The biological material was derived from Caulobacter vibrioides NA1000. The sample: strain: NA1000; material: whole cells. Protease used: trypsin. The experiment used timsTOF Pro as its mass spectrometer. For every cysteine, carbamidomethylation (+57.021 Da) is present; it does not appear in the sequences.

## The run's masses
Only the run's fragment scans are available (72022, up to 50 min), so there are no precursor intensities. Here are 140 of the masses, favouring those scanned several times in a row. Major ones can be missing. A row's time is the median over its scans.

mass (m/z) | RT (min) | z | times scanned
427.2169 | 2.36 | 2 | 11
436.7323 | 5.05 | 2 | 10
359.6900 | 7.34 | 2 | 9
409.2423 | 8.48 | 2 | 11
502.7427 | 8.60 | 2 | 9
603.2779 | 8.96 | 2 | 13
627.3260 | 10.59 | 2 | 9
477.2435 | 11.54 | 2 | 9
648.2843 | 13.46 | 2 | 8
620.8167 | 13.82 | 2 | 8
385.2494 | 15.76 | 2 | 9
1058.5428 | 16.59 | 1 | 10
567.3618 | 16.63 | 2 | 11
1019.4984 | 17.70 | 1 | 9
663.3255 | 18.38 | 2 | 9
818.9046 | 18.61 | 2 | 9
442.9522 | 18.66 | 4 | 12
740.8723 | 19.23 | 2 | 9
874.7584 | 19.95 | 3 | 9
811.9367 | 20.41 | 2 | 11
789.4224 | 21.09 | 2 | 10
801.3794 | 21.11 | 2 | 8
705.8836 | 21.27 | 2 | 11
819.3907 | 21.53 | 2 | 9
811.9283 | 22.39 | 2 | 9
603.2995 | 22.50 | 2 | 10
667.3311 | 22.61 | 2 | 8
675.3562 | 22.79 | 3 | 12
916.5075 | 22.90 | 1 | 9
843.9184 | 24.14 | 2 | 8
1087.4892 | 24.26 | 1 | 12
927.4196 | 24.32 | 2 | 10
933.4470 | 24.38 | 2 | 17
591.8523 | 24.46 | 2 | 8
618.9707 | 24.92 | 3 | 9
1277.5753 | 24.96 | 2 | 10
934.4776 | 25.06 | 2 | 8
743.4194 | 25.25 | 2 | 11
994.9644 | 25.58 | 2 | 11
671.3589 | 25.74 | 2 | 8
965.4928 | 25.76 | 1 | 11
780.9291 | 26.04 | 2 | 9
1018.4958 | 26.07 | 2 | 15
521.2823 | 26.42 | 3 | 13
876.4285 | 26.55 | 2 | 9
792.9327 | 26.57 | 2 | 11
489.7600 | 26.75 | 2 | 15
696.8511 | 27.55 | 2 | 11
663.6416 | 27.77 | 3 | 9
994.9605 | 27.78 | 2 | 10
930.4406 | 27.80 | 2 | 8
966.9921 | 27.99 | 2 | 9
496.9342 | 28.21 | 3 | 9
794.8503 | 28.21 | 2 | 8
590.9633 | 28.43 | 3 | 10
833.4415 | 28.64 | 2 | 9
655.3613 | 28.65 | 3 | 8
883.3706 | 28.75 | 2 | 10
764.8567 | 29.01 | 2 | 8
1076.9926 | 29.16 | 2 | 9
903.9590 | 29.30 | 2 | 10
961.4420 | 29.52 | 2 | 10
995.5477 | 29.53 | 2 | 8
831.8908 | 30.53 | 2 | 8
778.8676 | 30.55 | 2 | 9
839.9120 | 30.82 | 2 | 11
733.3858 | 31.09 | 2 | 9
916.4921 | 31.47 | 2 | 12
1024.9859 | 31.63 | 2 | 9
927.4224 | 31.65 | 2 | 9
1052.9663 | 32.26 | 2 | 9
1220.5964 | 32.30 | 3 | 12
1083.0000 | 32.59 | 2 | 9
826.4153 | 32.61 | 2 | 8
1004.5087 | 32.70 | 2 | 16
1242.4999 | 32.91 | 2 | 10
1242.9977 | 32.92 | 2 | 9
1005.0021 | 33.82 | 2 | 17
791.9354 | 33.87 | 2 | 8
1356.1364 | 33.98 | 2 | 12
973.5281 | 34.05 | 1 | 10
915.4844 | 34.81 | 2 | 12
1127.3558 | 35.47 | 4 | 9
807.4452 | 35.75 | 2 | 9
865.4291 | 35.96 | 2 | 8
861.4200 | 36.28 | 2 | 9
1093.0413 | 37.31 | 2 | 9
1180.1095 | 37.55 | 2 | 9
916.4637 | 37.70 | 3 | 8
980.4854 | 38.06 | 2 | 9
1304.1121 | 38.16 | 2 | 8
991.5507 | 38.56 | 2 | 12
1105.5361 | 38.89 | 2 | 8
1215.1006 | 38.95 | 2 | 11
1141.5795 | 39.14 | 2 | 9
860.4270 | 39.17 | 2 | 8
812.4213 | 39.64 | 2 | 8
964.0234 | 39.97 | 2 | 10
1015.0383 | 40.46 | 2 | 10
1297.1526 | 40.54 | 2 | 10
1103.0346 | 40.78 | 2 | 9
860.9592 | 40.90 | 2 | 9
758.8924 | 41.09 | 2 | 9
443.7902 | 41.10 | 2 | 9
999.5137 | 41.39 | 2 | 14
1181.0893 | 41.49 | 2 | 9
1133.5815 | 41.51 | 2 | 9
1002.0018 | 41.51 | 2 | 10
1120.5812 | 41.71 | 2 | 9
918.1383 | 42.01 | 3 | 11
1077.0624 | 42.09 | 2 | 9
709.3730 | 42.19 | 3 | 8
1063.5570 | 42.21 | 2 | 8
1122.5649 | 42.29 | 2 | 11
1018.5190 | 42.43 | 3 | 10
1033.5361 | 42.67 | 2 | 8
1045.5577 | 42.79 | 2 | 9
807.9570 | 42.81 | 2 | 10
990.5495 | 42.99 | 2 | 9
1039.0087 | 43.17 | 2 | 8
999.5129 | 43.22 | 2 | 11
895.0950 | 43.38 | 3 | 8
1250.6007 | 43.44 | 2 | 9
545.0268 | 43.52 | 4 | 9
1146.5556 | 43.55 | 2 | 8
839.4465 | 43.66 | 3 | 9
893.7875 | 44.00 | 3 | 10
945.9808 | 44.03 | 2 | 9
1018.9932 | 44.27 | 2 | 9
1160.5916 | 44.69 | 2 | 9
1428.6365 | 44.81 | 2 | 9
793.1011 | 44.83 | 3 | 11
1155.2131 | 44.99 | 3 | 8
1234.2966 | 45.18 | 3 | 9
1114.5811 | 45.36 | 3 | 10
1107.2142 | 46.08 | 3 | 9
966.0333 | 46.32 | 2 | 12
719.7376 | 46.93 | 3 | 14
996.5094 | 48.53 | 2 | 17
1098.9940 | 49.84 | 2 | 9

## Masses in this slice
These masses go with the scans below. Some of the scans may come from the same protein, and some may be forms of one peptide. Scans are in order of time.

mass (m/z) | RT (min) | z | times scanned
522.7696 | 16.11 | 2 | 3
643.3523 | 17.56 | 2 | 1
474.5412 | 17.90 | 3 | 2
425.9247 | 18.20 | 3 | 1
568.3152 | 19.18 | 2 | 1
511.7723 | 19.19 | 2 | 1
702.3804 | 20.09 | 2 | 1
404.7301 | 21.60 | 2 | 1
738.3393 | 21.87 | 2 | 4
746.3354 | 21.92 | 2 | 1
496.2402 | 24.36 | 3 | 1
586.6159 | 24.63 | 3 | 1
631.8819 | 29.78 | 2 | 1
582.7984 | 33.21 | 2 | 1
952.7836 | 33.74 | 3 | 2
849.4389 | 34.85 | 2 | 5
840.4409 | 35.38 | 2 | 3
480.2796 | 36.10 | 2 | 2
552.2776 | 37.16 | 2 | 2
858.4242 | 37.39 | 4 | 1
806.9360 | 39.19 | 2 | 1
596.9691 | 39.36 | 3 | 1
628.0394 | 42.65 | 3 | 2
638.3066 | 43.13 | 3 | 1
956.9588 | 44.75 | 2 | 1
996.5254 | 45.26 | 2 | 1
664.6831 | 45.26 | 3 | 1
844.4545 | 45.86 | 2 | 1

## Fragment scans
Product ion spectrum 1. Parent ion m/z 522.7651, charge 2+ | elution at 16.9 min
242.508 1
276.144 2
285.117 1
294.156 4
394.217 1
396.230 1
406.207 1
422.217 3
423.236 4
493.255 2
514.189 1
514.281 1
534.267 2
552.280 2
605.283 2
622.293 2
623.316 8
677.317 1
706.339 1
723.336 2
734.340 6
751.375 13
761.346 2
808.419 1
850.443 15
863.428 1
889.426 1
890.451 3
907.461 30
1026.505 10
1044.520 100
Matched peaks: 423.236 (y3 +TFR); 552.280 (y4 +E); 623.316 (y5 +A); 751.375 (y6 +Q); 850.443 (y7 +V); 907.461 (y8 +G); 294.156 (b3 +HGV); 422.217 (b4 +Q); 493.255 (b5 +A); 622.293 (b6 +E); 723.336 (b7 +T); 406.207 (y3-NH3); 534.267 (y4-H2O); 734.340 (y6-NH3); 276.144 (b3-H2O); 1044.520 (parent)
Candidate peptides:
  HGVQAETFR (confidence 0.99)

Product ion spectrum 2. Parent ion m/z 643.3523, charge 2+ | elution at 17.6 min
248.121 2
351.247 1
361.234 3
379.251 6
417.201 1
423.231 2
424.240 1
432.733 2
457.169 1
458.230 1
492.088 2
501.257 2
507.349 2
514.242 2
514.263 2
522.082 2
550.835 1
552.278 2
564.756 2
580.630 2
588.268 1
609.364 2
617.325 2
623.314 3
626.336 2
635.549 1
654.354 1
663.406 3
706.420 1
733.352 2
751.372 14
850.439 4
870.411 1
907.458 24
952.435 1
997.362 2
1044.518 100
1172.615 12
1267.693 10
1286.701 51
Relative to scan 1, the neutral mass is about 241.17 Da heavier. The peaks in common include that scan's y3, y4, y5, y6, y7 and y8.
Matched peaks: 423.231 (y3 +TFR); 552.278 (y4 +E); 623.314 (y5 +A); 751.372 (y6 +Q); 850.439 (y7 +V); 907.458 (y8 +G); 1044.518 (y9 +H); 1172.615 (y10 +K); 379.251 (b3 +LKH); 733.352 (y6-H2O); 514.242 (y9-NH3++); 361.234 (b3-H2O); 351.247 (a3)
Candidate peptides:
  LKHGVQAETFR (confidence 0.99)

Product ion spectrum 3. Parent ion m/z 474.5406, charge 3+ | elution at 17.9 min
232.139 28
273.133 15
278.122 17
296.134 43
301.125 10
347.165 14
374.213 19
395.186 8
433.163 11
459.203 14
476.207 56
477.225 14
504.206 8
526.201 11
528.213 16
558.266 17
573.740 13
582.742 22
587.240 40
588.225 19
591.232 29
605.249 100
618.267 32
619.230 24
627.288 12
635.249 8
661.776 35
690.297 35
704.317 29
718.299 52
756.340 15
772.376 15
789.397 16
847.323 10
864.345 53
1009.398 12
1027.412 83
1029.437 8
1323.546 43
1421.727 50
Matched peaks: 232.139 (y2 +GR); 347.165 (y3 +D); 476.207 (y4 +E); 605.249 (y5 +E); 704.317 (y6 +V); 864.345 (y7 +C); 1027.412 (y8 +Y); 582.742 (y9++ +H); 661.776 (y11++ +SA); 558.266 (b5); 718.299 (b6 +C); 587.240 (y5-H2O); 588.225 (y5-NH3); 847.323 (y7-NH3); 1009.398 (y8-H2O); 573.740 (y9-H2O++); 690.297 (a6); 278.122 (internal SAH-H2O); 296.134 (internal SAH)
Candidate peptides:
  VSAHYCVEEDGR (confidence 0.99)

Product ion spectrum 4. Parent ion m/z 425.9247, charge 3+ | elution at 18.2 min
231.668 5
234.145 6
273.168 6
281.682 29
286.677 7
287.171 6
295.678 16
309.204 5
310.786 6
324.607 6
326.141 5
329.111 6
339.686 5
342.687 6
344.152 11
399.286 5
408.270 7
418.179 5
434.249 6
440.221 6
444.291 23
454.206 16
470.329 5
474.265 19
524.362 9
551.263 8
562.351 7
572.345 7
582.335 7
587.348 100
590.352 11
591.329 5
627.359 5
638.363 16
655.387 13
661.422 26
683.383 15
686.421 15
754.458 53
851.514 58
Matched peaks: 474.265 (y4); 587.348 (y5 +L); 686.421 (y6 +V); 590.352 (b5); 295.678 (b5++); 344.152 (y3-NH3); 572.345 (b5-H2O); 286.677 (b5-H2O++); 287.171 (b5-NH3++); 562.351 (a5); 434.249 (internal KPAH)
Candidate peptides:
  RKPAHVLIEGR (confidence 0.90)

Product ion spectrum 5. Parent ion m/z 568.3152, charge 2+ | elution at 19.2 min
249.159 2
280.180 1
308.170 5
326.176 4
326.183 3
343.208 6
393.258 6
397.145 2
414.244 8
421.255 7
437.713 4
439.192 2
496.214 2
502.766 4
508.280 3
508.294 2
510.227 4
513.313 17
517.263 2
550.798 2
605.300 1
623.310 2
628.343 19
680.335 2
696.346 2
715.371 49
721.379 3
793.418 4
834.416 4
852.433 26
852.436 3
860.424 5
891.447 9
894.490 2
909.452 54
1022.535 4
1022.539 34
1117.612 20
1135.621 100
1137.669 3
Matched peaks: 343.208 (y3 +PAR); 414.244 (y4 +A); 513.313 (y5 +V); 628.343 (y6 +D); 715.371 (y7 +S); 852.433 (y8 +H); 909.452 (y9 +G); 1022.539 (y10 +L); 421.255 (b4); 623.310 (b6 +SD); 793.418 (b8 +VA); 326.183 (y3-NH3); 834.416 (y8-H2O); 891.447 (y9-H2O); 502.766 (y10-H2O++); 605.300 (b6-H2O); 393.258 (a4); 1135.621 (parent); 308.170 (internal LGH); 397.145 (internal GHSD); 439.192 (internal HSDV)
Candidate peptides:
  ILGHSDVAPAR (confidence 0.99)

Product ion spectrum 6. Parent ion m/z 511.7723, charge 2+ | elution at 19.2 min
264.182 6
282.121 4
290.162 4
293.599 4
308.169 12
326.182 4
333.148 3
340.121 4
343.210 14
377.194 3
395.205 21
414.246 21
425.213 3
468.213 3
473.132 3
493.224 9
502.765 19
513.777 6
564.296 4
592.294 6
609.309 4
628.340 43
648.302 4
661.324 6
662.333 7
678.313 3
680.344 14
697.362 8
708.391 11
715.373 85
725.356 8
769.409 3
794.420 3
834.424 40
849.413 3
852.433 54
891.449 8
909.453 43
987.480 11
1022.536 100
Relative to scan 5, this peptide measures about 113.09 Da lighter. The peaks in common include scan 5's y3, y4, y6, y7, y8 and y9. Shifted by that mass: scan 5's b4 to 308.169 (b3 here), b8 to 680.344 (b7 here).
Matched peaks: 343.210 (y3 +PAR); 414.246 (y4 +A); 628.340 (y6 +DV); 715.373 (y7 +S); 852.433 (y8 +H); 909.453 (y9 +G); 308.169 (b3 +LGH); 395.205 (b4 +S); 609.309 (b6 +DV); 680.344 (b7 +A); 326.182 (y3-NH3); 697.362 (y7-H2O); 834.424 (y8-H2O); 891.449 (y9-H2O); 290.162 (b3-H2O); 377.194 (b4-H2O); 662.333 (b7-H2O); 502.765 (parent-H2O++); 1022.536 (parent); 282.121 (internal GHS)
Candidate peptides:
  LGHSDVAPAR (confidence 0.99)

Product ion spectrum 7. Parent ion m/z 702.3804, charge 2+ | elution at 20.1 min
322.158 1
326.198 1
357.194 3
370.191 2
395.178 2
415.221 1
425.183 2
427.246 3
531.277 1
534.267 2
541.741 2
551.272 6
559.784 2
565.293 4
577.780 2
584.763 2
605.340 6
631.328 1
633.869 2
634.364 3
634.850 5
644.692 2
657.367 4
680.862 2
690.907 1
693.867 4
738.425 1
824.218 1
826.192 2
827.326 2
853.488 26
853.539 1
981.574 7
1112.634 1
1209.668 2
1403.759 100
Matched peaks: 657.367 (y6); 853.488 (y8 +PV); 427.246 (y8++); 981.574 (y9 +K); 1112.634 (y10 +M); 1209.668 (y11 +P); 605.340 (y11++); 551.272 (b5); 738.425 (y7-H2O); 693.867 (parent-NH3++); 1403.759 (parent); 357.194 (internal PMK)
Candidate peptides:
  HGPMKPVGLTNPR (confidence 0.90)

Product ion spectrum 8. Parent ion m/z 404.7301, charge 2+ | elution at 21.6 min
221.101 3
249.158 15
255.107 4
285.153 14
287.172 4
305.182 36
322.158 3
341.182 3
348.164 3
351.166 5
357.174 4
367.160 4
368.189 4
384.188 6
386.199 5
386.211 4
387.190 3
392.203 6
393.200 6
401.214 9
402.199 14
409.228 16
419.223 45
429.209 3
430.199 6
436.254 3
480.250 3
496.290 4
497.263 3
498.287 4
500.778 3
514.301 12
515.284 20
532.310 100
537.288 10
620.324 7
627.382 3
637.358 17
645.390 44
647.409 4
Matched peaks: 305.182 (y3 +GTK); 419.223 (y4 +N); 532.310 (y5 +L); 645.390 (y6 +I); 287.172 (y3-H2O); 401.214 (y4-H2O); 402.199 (y4-NH3); 514.301 (y5-H2O); 515.284 (y5-NH3); 627.382 (y6-H2O); 249.158 (a2)
Candidate peptides:
  YILNGTK (confidence 0.99)

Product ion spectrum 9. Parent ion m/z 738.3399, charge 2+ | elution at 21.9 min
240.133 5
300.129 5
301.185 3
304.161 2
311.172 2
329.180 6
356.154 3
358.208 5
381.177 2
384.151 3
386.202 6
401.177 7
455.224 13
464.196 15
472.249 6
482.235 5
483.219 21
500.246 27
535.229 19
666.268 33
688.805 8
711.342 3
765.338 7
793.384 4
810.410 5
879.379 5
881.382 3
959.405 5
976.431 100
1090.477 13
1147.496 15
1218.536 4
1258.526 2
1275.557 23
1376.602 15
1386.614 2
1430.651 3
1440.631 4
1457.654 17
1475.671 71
Matched peaks: 304.161 (y2 +ER); 464.196 (y3 +C); 535.229 (y4 +A); 666.268 (y5 +M); 765.338 (y6 +V); 879.379 (y7 +N); 976.431 (y8 +P); 1090.477 (y9 +N); 1147.496 (y10 +G); 1218.536 (y11 +A); 1275.557 (y12 +G); 1376.602 (y13 +T); 688.805 (y13++); 329.180 (b4); 386.202 (b5 +G); 500.246 (b6 +N); 711.342 (b8 +PN); 810.410 (b9 +V); 959.405 (y8-NH3); 1258.526 (y12-NH3); 240.133 (b3-H2O); 311.172 (b4-H2O); 482.235 (b6-H2O); 483.219 (b6-NH3); 793.384 (b9-NH3); 301.185 (a4); 358.208 (a5); 472.249 (a6); 1475.671 (parent); 300.129 (internal GAGN)
Candidate peptides:
  VTGAGNPNVMACER (confidence 0.99)

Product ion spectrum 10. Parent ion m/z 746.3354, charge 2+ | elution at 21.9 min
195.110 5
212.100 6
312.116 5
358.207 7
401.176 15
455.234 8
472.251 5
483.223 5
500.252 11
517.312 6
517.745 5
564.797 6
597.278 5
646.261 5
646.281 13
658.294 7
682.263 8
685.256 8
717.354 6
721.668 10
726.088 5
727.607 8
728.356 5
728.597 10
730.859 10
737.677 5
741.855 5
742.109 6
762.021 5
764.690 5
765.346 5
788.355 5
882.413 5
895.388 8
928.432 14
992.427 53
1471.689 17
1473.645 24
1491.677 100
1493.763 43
Relative to scan 9, the neutral mass is about 15.99 Da heavier. Shared peaks include scan 9's b6. Moved by the same mass: that scan's y5 to 682.263, y7 to 895.388, y8 to 992.427.
Matched peaks: 682.263 (y5); 895.388 (y7 +NV); 992.427 (y8 +P); 646.281 (y12++); 500.252 (b6); 928.432 (y8-CH4SO); 483.223 (b6-NH3); 472.251 (a6); 1491.677 (parent)
Candidate peptides:
  VTGAGNPNVM[Oxidation]ACER (confidence 0.90)

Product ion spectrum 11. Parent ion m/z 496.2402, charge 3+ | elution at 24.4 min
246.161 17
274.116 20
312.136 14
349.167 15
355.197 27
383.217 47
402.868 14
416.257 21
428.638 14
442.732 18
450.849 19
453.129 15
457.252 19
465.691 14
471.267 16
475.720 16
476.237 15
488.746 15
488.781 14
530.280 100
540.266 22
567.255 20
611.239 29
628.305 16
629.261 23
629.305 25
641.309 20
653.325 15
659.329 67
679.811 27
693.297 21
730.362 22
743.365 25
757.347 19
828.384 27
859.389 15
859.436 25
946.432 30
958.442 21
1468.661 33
Matched peaks: 383.217 (y3 +HAR); 530.280 (y4 +F); 659.329 (y5 +E); 730.362 (y6 +A); 859.389 (y7 +E); 946.432 (y8 +S); 679.811 (y11++ +PEW); 355.197 (b3 +KPE); 628.305 (b5 +WS); 757.347 (b6 +E); 828.384 (b7 +A); 641.309 (y5-H2O); 274.116 (internal WS)
Candidate peptides:
  KPEWSEAEFHAR (confidence 0.99)

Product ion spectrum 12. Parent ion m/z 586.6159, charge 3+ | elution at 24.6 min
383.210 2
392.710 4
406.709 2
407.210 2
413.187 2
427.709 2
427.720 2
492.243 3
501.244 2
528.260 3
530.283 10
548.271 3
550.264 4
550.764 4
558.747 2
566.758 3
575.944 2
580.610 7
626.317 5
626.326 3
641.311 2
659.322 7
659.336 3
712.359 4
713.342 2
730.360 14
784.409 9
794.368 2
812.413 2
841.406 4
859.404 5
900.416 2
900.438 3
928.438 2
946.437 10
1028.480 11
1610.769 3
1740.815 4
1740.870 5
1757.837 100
Relative to scan 11, the neutral mass is about 271.13 Da heavier. The peaks in common include scan 11's y3, y4, y5, y6, y7 and y8. Shifted by that mass: that scan's b3 to 626.326 (b5 here), b6 to 1028.480 (b8 here).
Matched peaks: 383.210 (y3 +HAR); 530.283 (y4 +F); 659.322 (y5 +E); 730.360 (y6 +A); 859.404 (y7 +E); 946.437 (y8 +S); 566.758 (y9++ +W); 548.271 (y13+++); 626.326 (b5); 812.413 (b6 +W); 406.709 (b6++); 1028.480 (b8 +SE); 550.264 (b9++ +A); 641.311 (y5-H2O); 712.359 (y6-H2O); 713.342 (y6-NH3); 841.406 (y7-H2O); 928.438 (y8-H2O); 784.409 (a6); 580.610 (parent-H2O+++); 1757.837 (parent); 407.210 (b6++ M+1); 550.764 (b9++ M+1)
Candidate peptides:
  DRKPEWSEAEFHAR (confidence 0.99)

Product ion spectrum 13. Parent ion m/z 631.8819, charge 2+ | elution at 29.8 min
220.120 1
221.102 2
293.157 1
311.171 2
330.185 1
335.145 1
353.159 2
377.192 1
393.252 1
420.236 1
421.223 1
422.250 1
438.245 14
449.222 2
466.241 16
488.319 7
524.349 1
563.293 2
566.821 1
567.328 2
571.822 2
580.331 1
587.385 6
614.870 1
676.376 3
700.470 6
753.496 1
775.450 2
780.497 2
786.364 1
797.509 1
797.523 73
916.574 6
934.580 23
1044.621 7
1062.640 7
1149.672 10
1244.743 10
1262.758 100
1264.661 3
Matched peaks: 488.319 (y4); 587.385 (y5 +V); 700.470 (y6 +L); 797.523 (y7 +P); 934.580 (y8 +H); 1062.640 (y9 +Q); 1149.672 (y10 +S); 466.241 (b4); 563.293 (b5 +P); 676.376 (b6 +L); 775.450 (b7 +V); 780.497 (y7-NH3); 916.574 (y8-H2O); 1044.621 (y9-H2O); 566.821 (y10-NH3++); 311.171 (b3-H2O); 438.245 (a4); 1262.758 (parent); 335.145 (internal SQH-H2O); 353.159 (internal SQH)
Candidate peptides:
  LSQHPLVTIVR (confidence 0.99)

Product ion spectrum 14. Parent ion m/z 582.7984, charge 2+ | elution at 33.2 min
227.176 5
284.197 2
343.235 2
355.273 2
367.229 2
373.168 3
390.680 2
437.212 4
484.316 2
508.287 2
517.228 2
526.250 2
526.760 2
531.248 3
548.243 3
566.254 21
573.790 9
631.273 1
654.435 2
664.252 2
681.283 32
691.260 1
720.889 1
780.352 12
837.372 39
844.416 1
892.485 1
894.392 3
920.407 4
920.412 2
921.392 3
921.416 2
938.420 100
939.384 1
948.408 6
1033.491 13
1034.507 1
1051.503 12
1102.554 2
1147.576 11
Matched peaks: 437.212 (y3 +FDR); 566.254 (y4 +E); 681.283 (y5 +D); 780.352 (y6 +V); 390.680 (y6++); 837.372 (y7 +G); 938.420 (y8 +T); 1051.503 (y9 +L); 526.250 (y9++); 227.176 (b2 +IL); 484.316 (b5 +TGV); 548.243 (y4-H2O); 664.252 (y5-NH3); 920.412 (y8-H2O); 921.392 (y8-NH3); 1033.491 (y9-H2O); 367.229 (b4-H2O); 573.790 (parent-H2O++); 373.168 (internal TGVD)
Candidate peptides:
  ILTGVDEFDR (confidence 0.99)

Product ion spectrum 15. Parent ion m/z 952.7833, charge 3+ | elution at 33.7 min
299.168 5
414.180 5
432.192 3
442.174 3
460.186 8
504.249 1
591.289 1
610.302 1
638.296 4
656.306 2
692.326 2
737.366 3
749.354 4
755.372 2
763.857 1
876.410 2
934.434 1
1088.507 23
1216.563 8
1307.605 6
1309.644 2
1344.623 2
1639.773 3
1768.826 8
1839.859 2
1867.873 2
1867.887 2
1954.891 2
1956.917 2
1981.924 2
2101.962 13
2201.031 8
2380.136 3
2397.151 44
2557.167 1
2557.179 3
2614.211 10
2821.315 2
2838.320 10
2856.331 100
Matched peaks: 504.249 (y5); 591.289 (y6 +S); 692.326 (y7 +T); 749.354 (y8 +G); 934.434 (y10 +GQ); 1216.563 (y13 +QPG); 1344.623 (y14 +Q); 1839.859 (y19); 1954.891 (y20 +D); 2101.962 (y21 +F); 2201.031 (y22 +V); 2397.151 (y24 +PV); 2557.179 (y25 +C); 2614.211 (y26 +G); 1307.605 (y26++); 460.186 (b4); 656.306 (b6 +PV); 755.372 (b7 +V); 1088.507 (b10 +FDA); 1768.826 (b16); 2380.136 (y24-NH3); 442.174 (b4-H2O); 638.296 (b6-H2O); 737.366 (b7-H2O); 876.410 (b16-NH3++); 432.192 (a4); 2856.331 (parent); 414.180 (internal GCPV)
Candidate peptides:
  EIGCPVVFDATHSVQQPGGQGTSSGGQR (confidence 0.99)

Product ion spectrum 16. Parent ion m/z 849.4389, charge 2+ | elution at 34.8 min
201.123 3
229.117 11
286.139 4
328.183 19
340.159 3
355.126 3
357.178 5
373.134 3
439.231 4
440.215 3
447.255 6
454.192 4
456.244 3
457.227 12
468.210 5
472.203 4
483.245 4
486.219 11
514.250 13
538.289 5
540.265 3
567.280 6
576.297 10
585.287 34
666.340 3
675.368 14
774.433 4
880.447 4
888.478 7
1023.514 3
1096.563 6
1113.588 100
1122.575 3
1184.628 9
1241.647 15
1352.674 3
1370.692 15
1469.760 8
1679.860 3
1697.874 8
Matched peaks: 447.255 (y4); 576.297 (y5 +E); 675.368 (y6 +V); 774.433 (y7 +V); 888.478 (y8 +N); 1113.588 (y10 +PQ); 1184.628 (y11 +A); 1241.647 (y12 +G); 1370.692 (y13 +E); 1469.760 (y14 +V); 229.117 (b2 +DL); 328.183 (b3 +V); 457.227 (b4 +E); 514.250 (b5 +G); 585.287 (b6 +A); 1023.514 (b10); 1122.575 (b11 +V); 1096.563 (y10-NH3); 1352.674 (y13-H2O); 567.280 (b6-H2O); 201.123 (a2); 1697.874 (parent); 286.139 (internal VEG); 340.159 (internal PQN); 357.178 (internal VEGA); 439.231 (internal PQNV)
Candidate peptides:
  DLVEGAPQNVVENVSK (confidence 0.99)

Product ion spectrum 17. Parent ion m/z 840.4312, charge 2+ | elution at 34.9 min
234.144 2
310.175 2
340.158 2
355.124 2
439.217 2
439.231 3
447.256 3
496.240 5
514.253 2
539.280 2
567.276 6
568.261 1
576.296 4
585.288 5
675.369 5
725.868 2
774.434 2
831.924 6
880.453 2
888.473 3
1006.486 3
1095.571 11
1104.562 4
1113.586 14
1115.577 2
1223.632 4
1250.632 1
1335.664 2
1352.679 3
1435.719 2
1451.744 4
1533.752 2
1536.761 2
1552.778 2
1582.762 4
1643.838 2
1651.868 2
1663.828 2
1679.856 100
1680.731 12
Matched peaks: 234.144 (y2 +SK); 447.256 (y4 +NV); 576.296 (y5 +E); 675.369 (y6 +V); 774.434 (y7 +V); 888.473 (y8 +N); 1113.586 (y10 +PQ); 1352.679 (y13 +E[Dehydrated]GA); 1451.744 (y14 +V); 439.217 (b4); 496.240 (b5 +G); 567.276 (b6 +A); 1104.562 (b11); 1533.752 (b15); 1095.571 (y10-H2O); 1223.632 (y12-H2O); 310.175 (b3-H2O); 539.280 (a6); 831.924 (parent-NH3++); 1679.856 (parent); 439.231 (internal PQNV)
Candidate peptides:
  DLVE[Dehydrated]GAPQNVVENVSK (confidence 0.40)
  D[Dehydrated]LVEGAPQNVVENVSK (confidence 0.15)

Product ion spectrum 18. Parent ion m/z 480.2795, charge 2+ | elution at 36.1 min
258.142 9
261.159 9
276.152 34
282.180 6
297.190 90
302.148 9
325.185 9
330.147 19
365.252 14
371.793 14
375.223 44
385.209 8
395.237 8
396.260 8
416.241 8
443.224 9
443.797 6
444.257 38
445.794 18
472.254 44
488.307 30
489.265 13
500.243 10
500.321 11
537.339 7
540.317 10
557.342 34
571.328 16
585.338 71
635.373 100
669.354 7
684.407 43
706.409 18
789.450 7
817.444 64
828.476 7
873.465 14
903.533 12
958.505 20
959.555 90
Matched peaks: 276.152 (y2 +EK); 375.223 (y3 +V); 488.307 (y4 +I); 635.373 (y5 +F); 706.409 (y6 +A); 789.450 (y7 +T[Dehydrated]); 325.185 (b4); 472.254 (b5 +F); 585.338 (b6 +I); 684.407 (b7 +V); 258.142 (y2-H2O); 297.190 (a4); 444.257 (a5); 557.342 (a6); 959.555 (parent); 261.159 (internal FI); 302.148 (internal T[Dehydrated]AF)
Candidate peptides:
  GIT[Dehydrated]AFIVEK (confidence 0.45)
  GIT[Dehydrated]AFLVEK (confidence 0.45)

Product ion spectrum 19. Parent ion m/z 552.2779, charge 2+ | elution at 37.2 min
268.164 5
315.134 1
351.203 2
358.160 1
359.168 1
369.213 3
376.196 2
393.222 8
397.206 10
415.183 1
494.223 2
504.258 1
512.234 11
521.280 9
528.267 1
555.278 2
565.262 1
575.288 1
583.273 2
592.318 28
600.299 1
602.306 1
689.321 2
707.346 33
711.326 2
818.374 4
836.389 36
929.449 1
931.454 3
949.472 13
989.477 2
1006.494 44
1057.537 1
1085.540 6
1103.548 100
Matched peaks: 393.222 (y3 +FAR); 521.280 (y4 +Q); 592.318 (y5 +A); 707.346 (y6 +D); 836.389 (y7 +E); 949.472 (y8 +L); 1006.494 (y9 +G); 268.164 (b3 +PGL); 397.206 (b4 +E); 512.234 (b5 +D); 583.273 (b6 +A); 711.326 (b7 +Q); 376.196 (y3-NH3); 504.258 (y4-NH3); 575.288 (y5-NH3); 818.374 (y7-H2O); 931.454 (y8-H2O); 989.477 (y9-NH3); 494.223 (b5-H2O); 565.262 (b6-H2O); 369.213 (a4); 555.278 (a6); 1103.548 (parent); 358.160 (internal LED); 415.183 (internal GLED)
Candidate peptides:
  PGLEDAQFAR (confidence 0.99)

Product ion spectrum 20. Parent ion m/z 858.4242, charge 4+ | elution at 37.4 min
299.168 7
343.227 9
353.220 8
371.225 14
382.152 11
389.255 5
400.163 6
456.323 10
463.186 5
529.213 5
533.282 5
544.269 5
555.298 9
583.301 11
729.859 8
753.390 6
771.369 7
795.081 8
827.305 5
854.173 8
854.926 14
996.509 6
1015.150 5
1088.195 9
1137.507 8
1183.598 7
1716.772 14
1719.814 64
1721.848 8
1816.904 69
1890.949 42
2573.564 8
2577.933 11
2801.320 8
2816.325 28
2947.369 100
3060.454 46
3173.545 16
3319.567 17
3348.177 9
Matched peaks: 1890.949 (y19); 795.081 (y23+++); 2816.325 (y27); 2947.369 (y28 +M); 3060.454 (y29 +I); 3173.545 (y30 +L); 371.225 (b4); 854.926 (b16++); 1183.598 (y23-NH3++); 353.220 (b4-H2O); 854.173 (parent-NH3++++)
Candidate peptides:
  LGSLIMSCADQHQVPAGGALAVDRDGFSTEVTK (confidence 0.60)

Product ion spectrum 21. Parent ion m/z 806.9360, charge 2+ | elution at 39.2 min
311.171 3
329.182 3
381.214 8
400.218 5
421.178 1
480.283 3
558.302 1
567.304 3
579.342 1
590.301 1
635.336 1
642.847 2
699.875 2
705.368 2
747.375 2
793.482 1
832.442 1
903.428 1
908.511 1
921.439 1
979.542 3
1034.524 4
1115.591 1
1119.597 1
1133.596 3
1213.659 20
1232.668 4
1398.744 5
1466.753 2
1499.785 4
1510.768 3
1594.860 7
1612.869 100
Matched peaks: 381.214 (y3 +YAK); 480.283 (y4 +V); 579.342 (y5 +V); 793.482 (y7 +TL); 908.511 (y8 +D); 979.542 (y9 +A); 1213.659 (y11 +PH); 642.847 (y12++ +A); 1398.744 (y13 +N); 699.875 (y13++); 1499.785 (y14 +T); 329.182 (b3 +ITN); 400.218 (b4 +A); 705.368 (b7 +PHA); 921.439 (b9 +DT); 1034.524 (b10 +L); 1133.596 (b11 +V); 567.304 (b11++); 1232.668 (b12 +V); 1466.753 (b14 +YA); 311.171 (b3-H2O); 903.428 (b9-H2O); 1115.591 (b11-H2O); 558.302 (b11-H2O++); 1612.869 (parent)
Candidate peptides:
  ITNAPHADTLVVYAK (confidence 0.99)

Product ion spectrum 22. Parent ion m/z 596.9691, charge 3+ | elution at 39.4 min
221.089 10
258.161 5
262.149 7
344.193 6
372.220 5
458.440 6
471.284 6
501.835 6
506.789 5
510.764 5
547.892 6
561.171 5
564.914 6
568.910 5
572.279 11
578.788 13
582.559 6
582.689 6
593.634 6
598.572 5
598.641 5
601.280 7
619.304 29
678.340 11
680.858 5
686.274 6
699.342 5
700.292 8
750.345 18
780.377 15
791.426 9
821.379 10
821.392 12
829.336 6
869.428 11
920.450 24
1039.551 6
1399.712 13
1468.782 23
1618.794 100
Matched peaks: 262.149 (y2 +SR); 619.304 (y5 +EEV); 750.345 (y6 +M); 821.379 (y7 +A); 920.450 (y8 +V); 578.788 (y10++ +HV); 1618.794 (y14); 1039.551 (b10); 344.193 (y3-NH3); 221.089 (internal GY)
Candidate peptides:
  GLGYLEHVVAMEEVSR (confidence 0.90)

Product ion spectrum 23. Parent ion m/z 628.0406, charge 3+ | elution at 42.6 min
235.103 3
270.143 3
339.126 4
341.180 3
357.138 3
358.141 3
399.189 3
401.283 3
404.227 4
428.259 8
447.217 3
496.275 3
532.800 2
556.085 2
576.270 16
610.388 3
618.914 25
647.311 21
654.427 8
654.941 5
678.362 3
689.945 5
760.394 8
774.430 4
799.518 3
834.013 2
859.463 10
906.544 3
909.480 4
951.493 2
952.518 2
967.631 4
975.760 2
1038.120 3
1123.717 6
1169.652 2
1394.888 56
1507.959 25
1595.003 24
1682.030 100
Matched peaks: 401.283 (y3 +LLR); 967.631 (y9); 1123.717 (y10 +R); 618.914 (y11++ +I); 654.427 (y12++ +A); 1394.888 (y13 +S); 1507.959 (y14 +L); 1595.003 (y15 +S); 1682.030 (y16 +S); 610.388 (y11-NH3++); 357.138 (b4-H2O); 341.180 (internal PAAT); 428.259 (internal SAIR)
Candidate peptides:
  AESSLSAIRPAATILLLR (confidence 0.99)

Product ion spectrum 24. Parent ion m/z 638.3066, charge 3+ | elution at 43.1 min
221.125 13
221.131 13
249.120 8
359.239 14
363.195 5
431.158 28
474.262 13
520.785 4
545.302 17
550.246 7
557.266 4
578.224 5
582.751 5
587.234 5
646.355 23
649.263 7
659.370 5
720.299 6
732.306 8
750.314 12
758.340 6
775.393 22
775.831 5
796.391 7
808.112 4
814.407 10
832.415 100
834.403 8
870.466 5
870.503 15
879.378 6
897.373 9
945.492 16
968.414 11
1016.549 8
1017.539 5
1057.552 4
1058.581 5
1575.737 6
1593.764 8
Matched peaks: 359.239 (y3 +AIR); 474.262 (y4 +D); 545.302 (y5 +A); 646.355 (y6 +T); 775.393 (y7 +E); 832.415 (y8 +G); 945.492 (y9 +L); 1016.549 (y10 +A); 1593.764 (y15); 249.120 (b2 +TF); 750.314 (b7); 897.373 (b8 +F); 968.414 (b9 +A); 814.407 (y8-H2O); 1575.737 (y15-H2O); 732.306 (b7-H2O); 879.378 (b8-H2O); 221.131 (a2); 431.158 (internal PSMD); 578.224 (internal PSMDF); 649.263 (internal PSMDFA)
Candidate peptides:
  TFAPSMDFALGETADAIR (confidence 0.99)

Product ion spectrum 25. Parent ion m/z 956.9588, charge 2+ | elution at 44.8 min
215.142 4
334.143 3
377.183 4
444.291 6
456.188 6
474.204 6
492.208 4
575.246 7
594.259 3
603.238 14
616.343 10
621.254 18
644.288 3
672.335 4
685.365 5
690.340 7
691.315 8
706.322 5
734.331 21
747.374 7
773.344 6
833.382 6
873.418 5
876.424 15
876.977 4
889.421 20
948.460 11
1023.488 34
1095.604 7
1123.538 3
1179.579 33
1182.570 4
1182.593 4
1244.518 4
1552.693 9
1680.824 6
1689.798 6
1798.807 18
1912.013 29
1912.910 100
Matched peaks: 444.291 (y4); 616.343 (y6 +GD); 747.374 (y7 +M); 876.424 (y8 +E); 1023.488 (y9 +F); 1179.579 (y11 +GV); 377.183 (b4); 492.208 (b5 +D); 621.254 (b6 +E); 734.331 (b7 +I); 474.204 (b5-H2O); 603.238 (b6-H2O); 773.344 (b8-H2O); 948.460 (parent-NH3++); 1912.910 (parent)
Candidate peptides:
  FGATDEIGVFEMGDVGLR (confidence 0.99)

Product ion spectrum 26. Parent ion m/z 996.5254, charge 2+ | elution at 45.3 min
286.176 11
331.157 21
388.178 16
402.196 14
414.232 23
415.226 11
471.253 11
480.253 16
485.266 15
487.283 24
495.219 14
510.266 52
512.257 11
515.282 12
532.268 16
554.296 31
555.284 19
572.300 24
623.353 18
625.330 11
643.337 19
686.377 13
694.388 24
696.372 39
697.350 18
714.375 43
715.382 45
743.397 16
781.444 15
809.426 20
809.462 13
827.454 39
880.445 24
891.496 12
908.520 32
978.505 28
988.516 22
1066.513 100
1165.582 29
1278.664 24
Matched peaks: 510.266 (y4); 623.353 (y5 +L); 694.388 (y6 +A); 809.426 (y7 +D); 880.445 (y8 +A); 1066.513 (y10 +AD); 1165.582 (y11 +V); 1278.664 (y12 +L); 286.176 (b3 +ALT); 414.232 (b4 +Q); 515.282 (b5 +T); 572.300 (b6 +G); 643.337 (b7 +A); 714.375 (b8 +A); 827.454 (b9 +L); 554.296 (b6-H2O); 555.284 (b6-NH3); 625.330 (b7-H2O); 696.372 (b8-H2O); 697.350 (b8-NH3); 809.462 (b9-H2O); 908.520 (b10-H2O); 487.283 (a5); 686.377 (a8); 388.178 (internal TQTG)
Candidate peptides:
  ALTQTGAALVADADALTSFR (confidence 0.99)

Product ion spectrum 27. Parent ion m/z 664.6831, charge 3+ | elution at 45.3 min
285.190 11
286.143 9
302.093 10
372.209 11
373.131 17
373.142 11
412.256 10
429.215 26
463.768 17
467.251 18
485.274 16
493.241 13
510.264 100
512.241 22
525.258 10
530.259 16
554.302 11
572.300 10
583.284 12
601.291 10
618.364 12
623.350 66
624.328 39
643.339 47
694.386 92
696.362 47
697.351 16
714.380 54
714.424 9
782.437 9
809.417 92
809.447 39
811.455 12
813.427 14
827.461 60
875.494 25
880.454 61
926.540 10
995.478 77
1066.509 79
Same neutral mass as scan 26, in a different charge state and at about the same time. The peaks in common include that scan's b8, b9, y4, y5, y6, y7, y8 and y10.
Matched peaks: 510.264 (y4); 623.350 (y5 +L); 694.386 (y6 +A); 809.417 (y7 +D); 880.454 (y8 +A); 995.478 (y9 +D); 1066.509 (y10 +A); 572.300 (b6); 643.339 (b7 +A); 714.380 (b8 +A); 827.461 (b9 +L); 926.540 (b10 +V); 493.241 (y4-NH3); 525.258 (y10-NH3++); 554.302 (b6-H2O); 696.362 (b8-H2O); 697.351 (b8-NH3); 809.447 (b9-H2O)
Candidate peptides:
  ALTQTGAALVADADALTSFR (confidence 0.99)

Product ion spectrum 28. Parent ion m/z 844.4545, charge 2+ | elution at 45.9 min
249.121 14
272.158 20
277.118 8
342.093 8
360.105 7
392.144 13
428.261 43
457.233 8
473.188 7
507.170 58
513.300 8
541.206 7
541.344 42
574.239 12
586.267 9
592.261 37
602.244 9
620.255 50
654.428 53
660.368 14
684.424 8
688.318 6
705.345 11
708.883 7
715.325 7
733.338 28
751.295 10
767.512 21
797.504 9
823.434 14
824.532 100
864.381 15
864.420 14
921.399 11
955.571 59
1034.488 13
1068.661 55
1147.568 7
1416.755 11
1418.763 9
Matched peaks: 272.158 (y3 +PVG); 428.261 (y4 +R); 541.344 (y5 +L); 654.428 (y6 +L); 767.512 (y7 +L); 824.532 (y8 +G); 955.571 (y9 +M); 1068.661 (y10 +L); 277.118 (b2 +FE); 392.144 (b3 +D); 507.170 (b4 +D); 620.255 (b5 +I); 733.338 (b6 +L); 864.381 (b7 +M); 921.399 (b8 +G); 1034.488 (b9 +L); 1147.568 (b10 +L); 1416.755 (b12 +LR); 708.883 (b12++); 602.244 (b5-H2O); 715.325 (b6-H2O); 249.121 (a2); 592.261 (a5); 705.345 (a6); 342.093 (internal EDD-H2O); 360.105 (internal EDD); 473.188 (internal EDDI)
Candidate peptides:
  FEDDILMGLLLRPVG (confidence 0.99)

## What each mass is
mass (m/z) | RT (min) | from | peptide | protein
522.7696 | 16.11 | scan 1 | HGVQAETFR | trmFO
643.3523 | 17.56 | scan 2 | LKHGVQAETFR | trmFO
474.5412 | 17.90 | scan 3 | VSAHYCVEEDGR | N-acetylmuramoyl-L-alanine amidase (A0A0H3CAA9)
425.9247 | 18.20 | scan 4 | RKPAHVLIEGR | nnrE
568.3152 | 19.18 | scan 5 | ILGHSDVAPAR | N-acetylmuramoyl-L-alanine amidase (A0A0H3CAA9)
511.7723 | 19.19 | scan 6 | LGHSDVAPAR | N-acetylmuramoyl-L-alanine amidase (A0A0H3CAA9)
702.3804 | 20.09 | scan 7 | HGPMKPVGLTNPR | trmFO
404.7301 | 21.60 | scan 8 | YILNGTK | Isovaleryl-CoA dehydrogenase, mitochondrial (A0A0H3C9D3)
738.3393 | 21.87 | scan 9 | VTGAGNPNVMACER | kdsA
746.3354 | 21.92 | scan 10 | VTGAGNPNVM[Oxidation]ACER | kdsA
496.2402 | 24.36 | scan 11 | KPEWSEAEFHAR | tipR
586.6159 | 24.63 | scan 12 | DRKPEWSEAEFHAR | tipR
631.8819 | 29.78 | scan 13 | LSQHPLVTIVR | trmFO
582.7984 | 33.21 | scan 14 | ILTGVDEFDR | radA
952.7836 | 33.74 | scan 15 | EIGCPVVFDATHSVQQPGGQGTSSGGQR | kdsA
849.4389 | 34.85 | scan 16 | DLVEGAPQNVVENVSK | rplL
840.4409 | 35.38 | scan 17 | DLVE[Dehydrated]GAPQNVVENVSK (only a guess) | rplL, if the peptide is right
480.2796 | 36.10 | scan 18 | GIT[Dehydrated]AFIVEK (I or L uncertain) | Isovaleryl-CoA dehydrogenase, mitochondrial (A0A0H3C9D3)
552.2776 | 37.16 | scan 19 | PGLEDAQFAR | trmFO
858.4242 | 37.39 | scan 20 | LGSLIMSCADQHQVPAGGALAVDRDGFSTEVTK (uncertain) | trmFO, if the peptide is right
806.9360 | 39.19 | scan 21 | ITNAPHADTLVVYAK | Isovaleryl-CoA dehydrogenase, mitochondrial (A0A0H3C9D3)
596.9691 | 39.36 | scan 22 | GLGYLEHVVAMEEVSR | Isovaleryl-CoA dehydrogenase, mitochondrial (A0A0H3C9D3)
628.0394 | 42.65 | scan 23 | AESSLSAIRPAATILLLR | Hydrolase, nudix family (A0A0H3CAK3)
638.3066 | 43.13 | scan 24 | TFAPSMDFALGETADAIR | Isovaleryl-CoA dehydrogenase, mitochondrial (A0A0H3C9D3)
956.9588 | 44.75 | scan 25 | FGATDEIGVFEMGDVGLR | radA
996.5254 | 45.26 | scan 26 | ALTQTGAALVADADALTSFR | nnrE
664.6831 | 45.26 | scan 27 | ALTQTGAALVADADALTSFR | nnrE
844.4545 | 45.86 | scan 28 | FEDDILMGLLLRPVG | RimI-like acetyltransferase (A0A0H3C8J2)

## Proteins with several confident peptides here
- Scans 1, 2, 7, 13 and 19: 5 peptides of Methylenetetrahydrofolate--tRNA-(uracil-5-)-methyltransferase TrmFO (trmFO, Q9A566). These scans cover residues 120-130, 265-277, 308-318 and 321-330 of its 474 residues. Scan 20 may belong here too.
- Scans 3, 5 and 6: 3 peptides of N-acetylmuramoyl-L-alanine amidase (CCNA_02650, A0A0H3CAA9). These scans cover residues 47-58 and 130-140 of its 242 residues.
- Scans 4, 26 and 27: 2 peptides of Bifunctional NAD(P)H-hydrate repair enzyme (nnrE, A0A0H3C9N6). These scans cover residues 177-187 and 321-340 of its 483 residues.
- Scans 8, 18, 21, 22 and 24: 5 peptides of Isovaleryl-CoA dehydrogenase, mitochondrial (CCNA_02254, A0A0H3C9D3). These scans cover residues 4-21, 71-86, 156-162, 165-179 and 186-194 of its 386 residues.
- Scans 9, 10 and 15: 2 peptides of 2-dehydro-3-deoxyphosphooctonate aldolase (kdsA, B8H5A9). These scans cover residues 167-180 and 201-228 of its 287 residues.
- Scans 11 and 12: 2 peptides of Transcriptional regulator TipR (tipR, A0A0H3C6G9). These scans cover residues 152-165 of its 204 residues.
- Scans 14 and 25: 2 peptides of DNA repair protein RadA (radA, A0A0H3C7A4). These scans cover residues 71-80 and 256-273 of its 460 residues.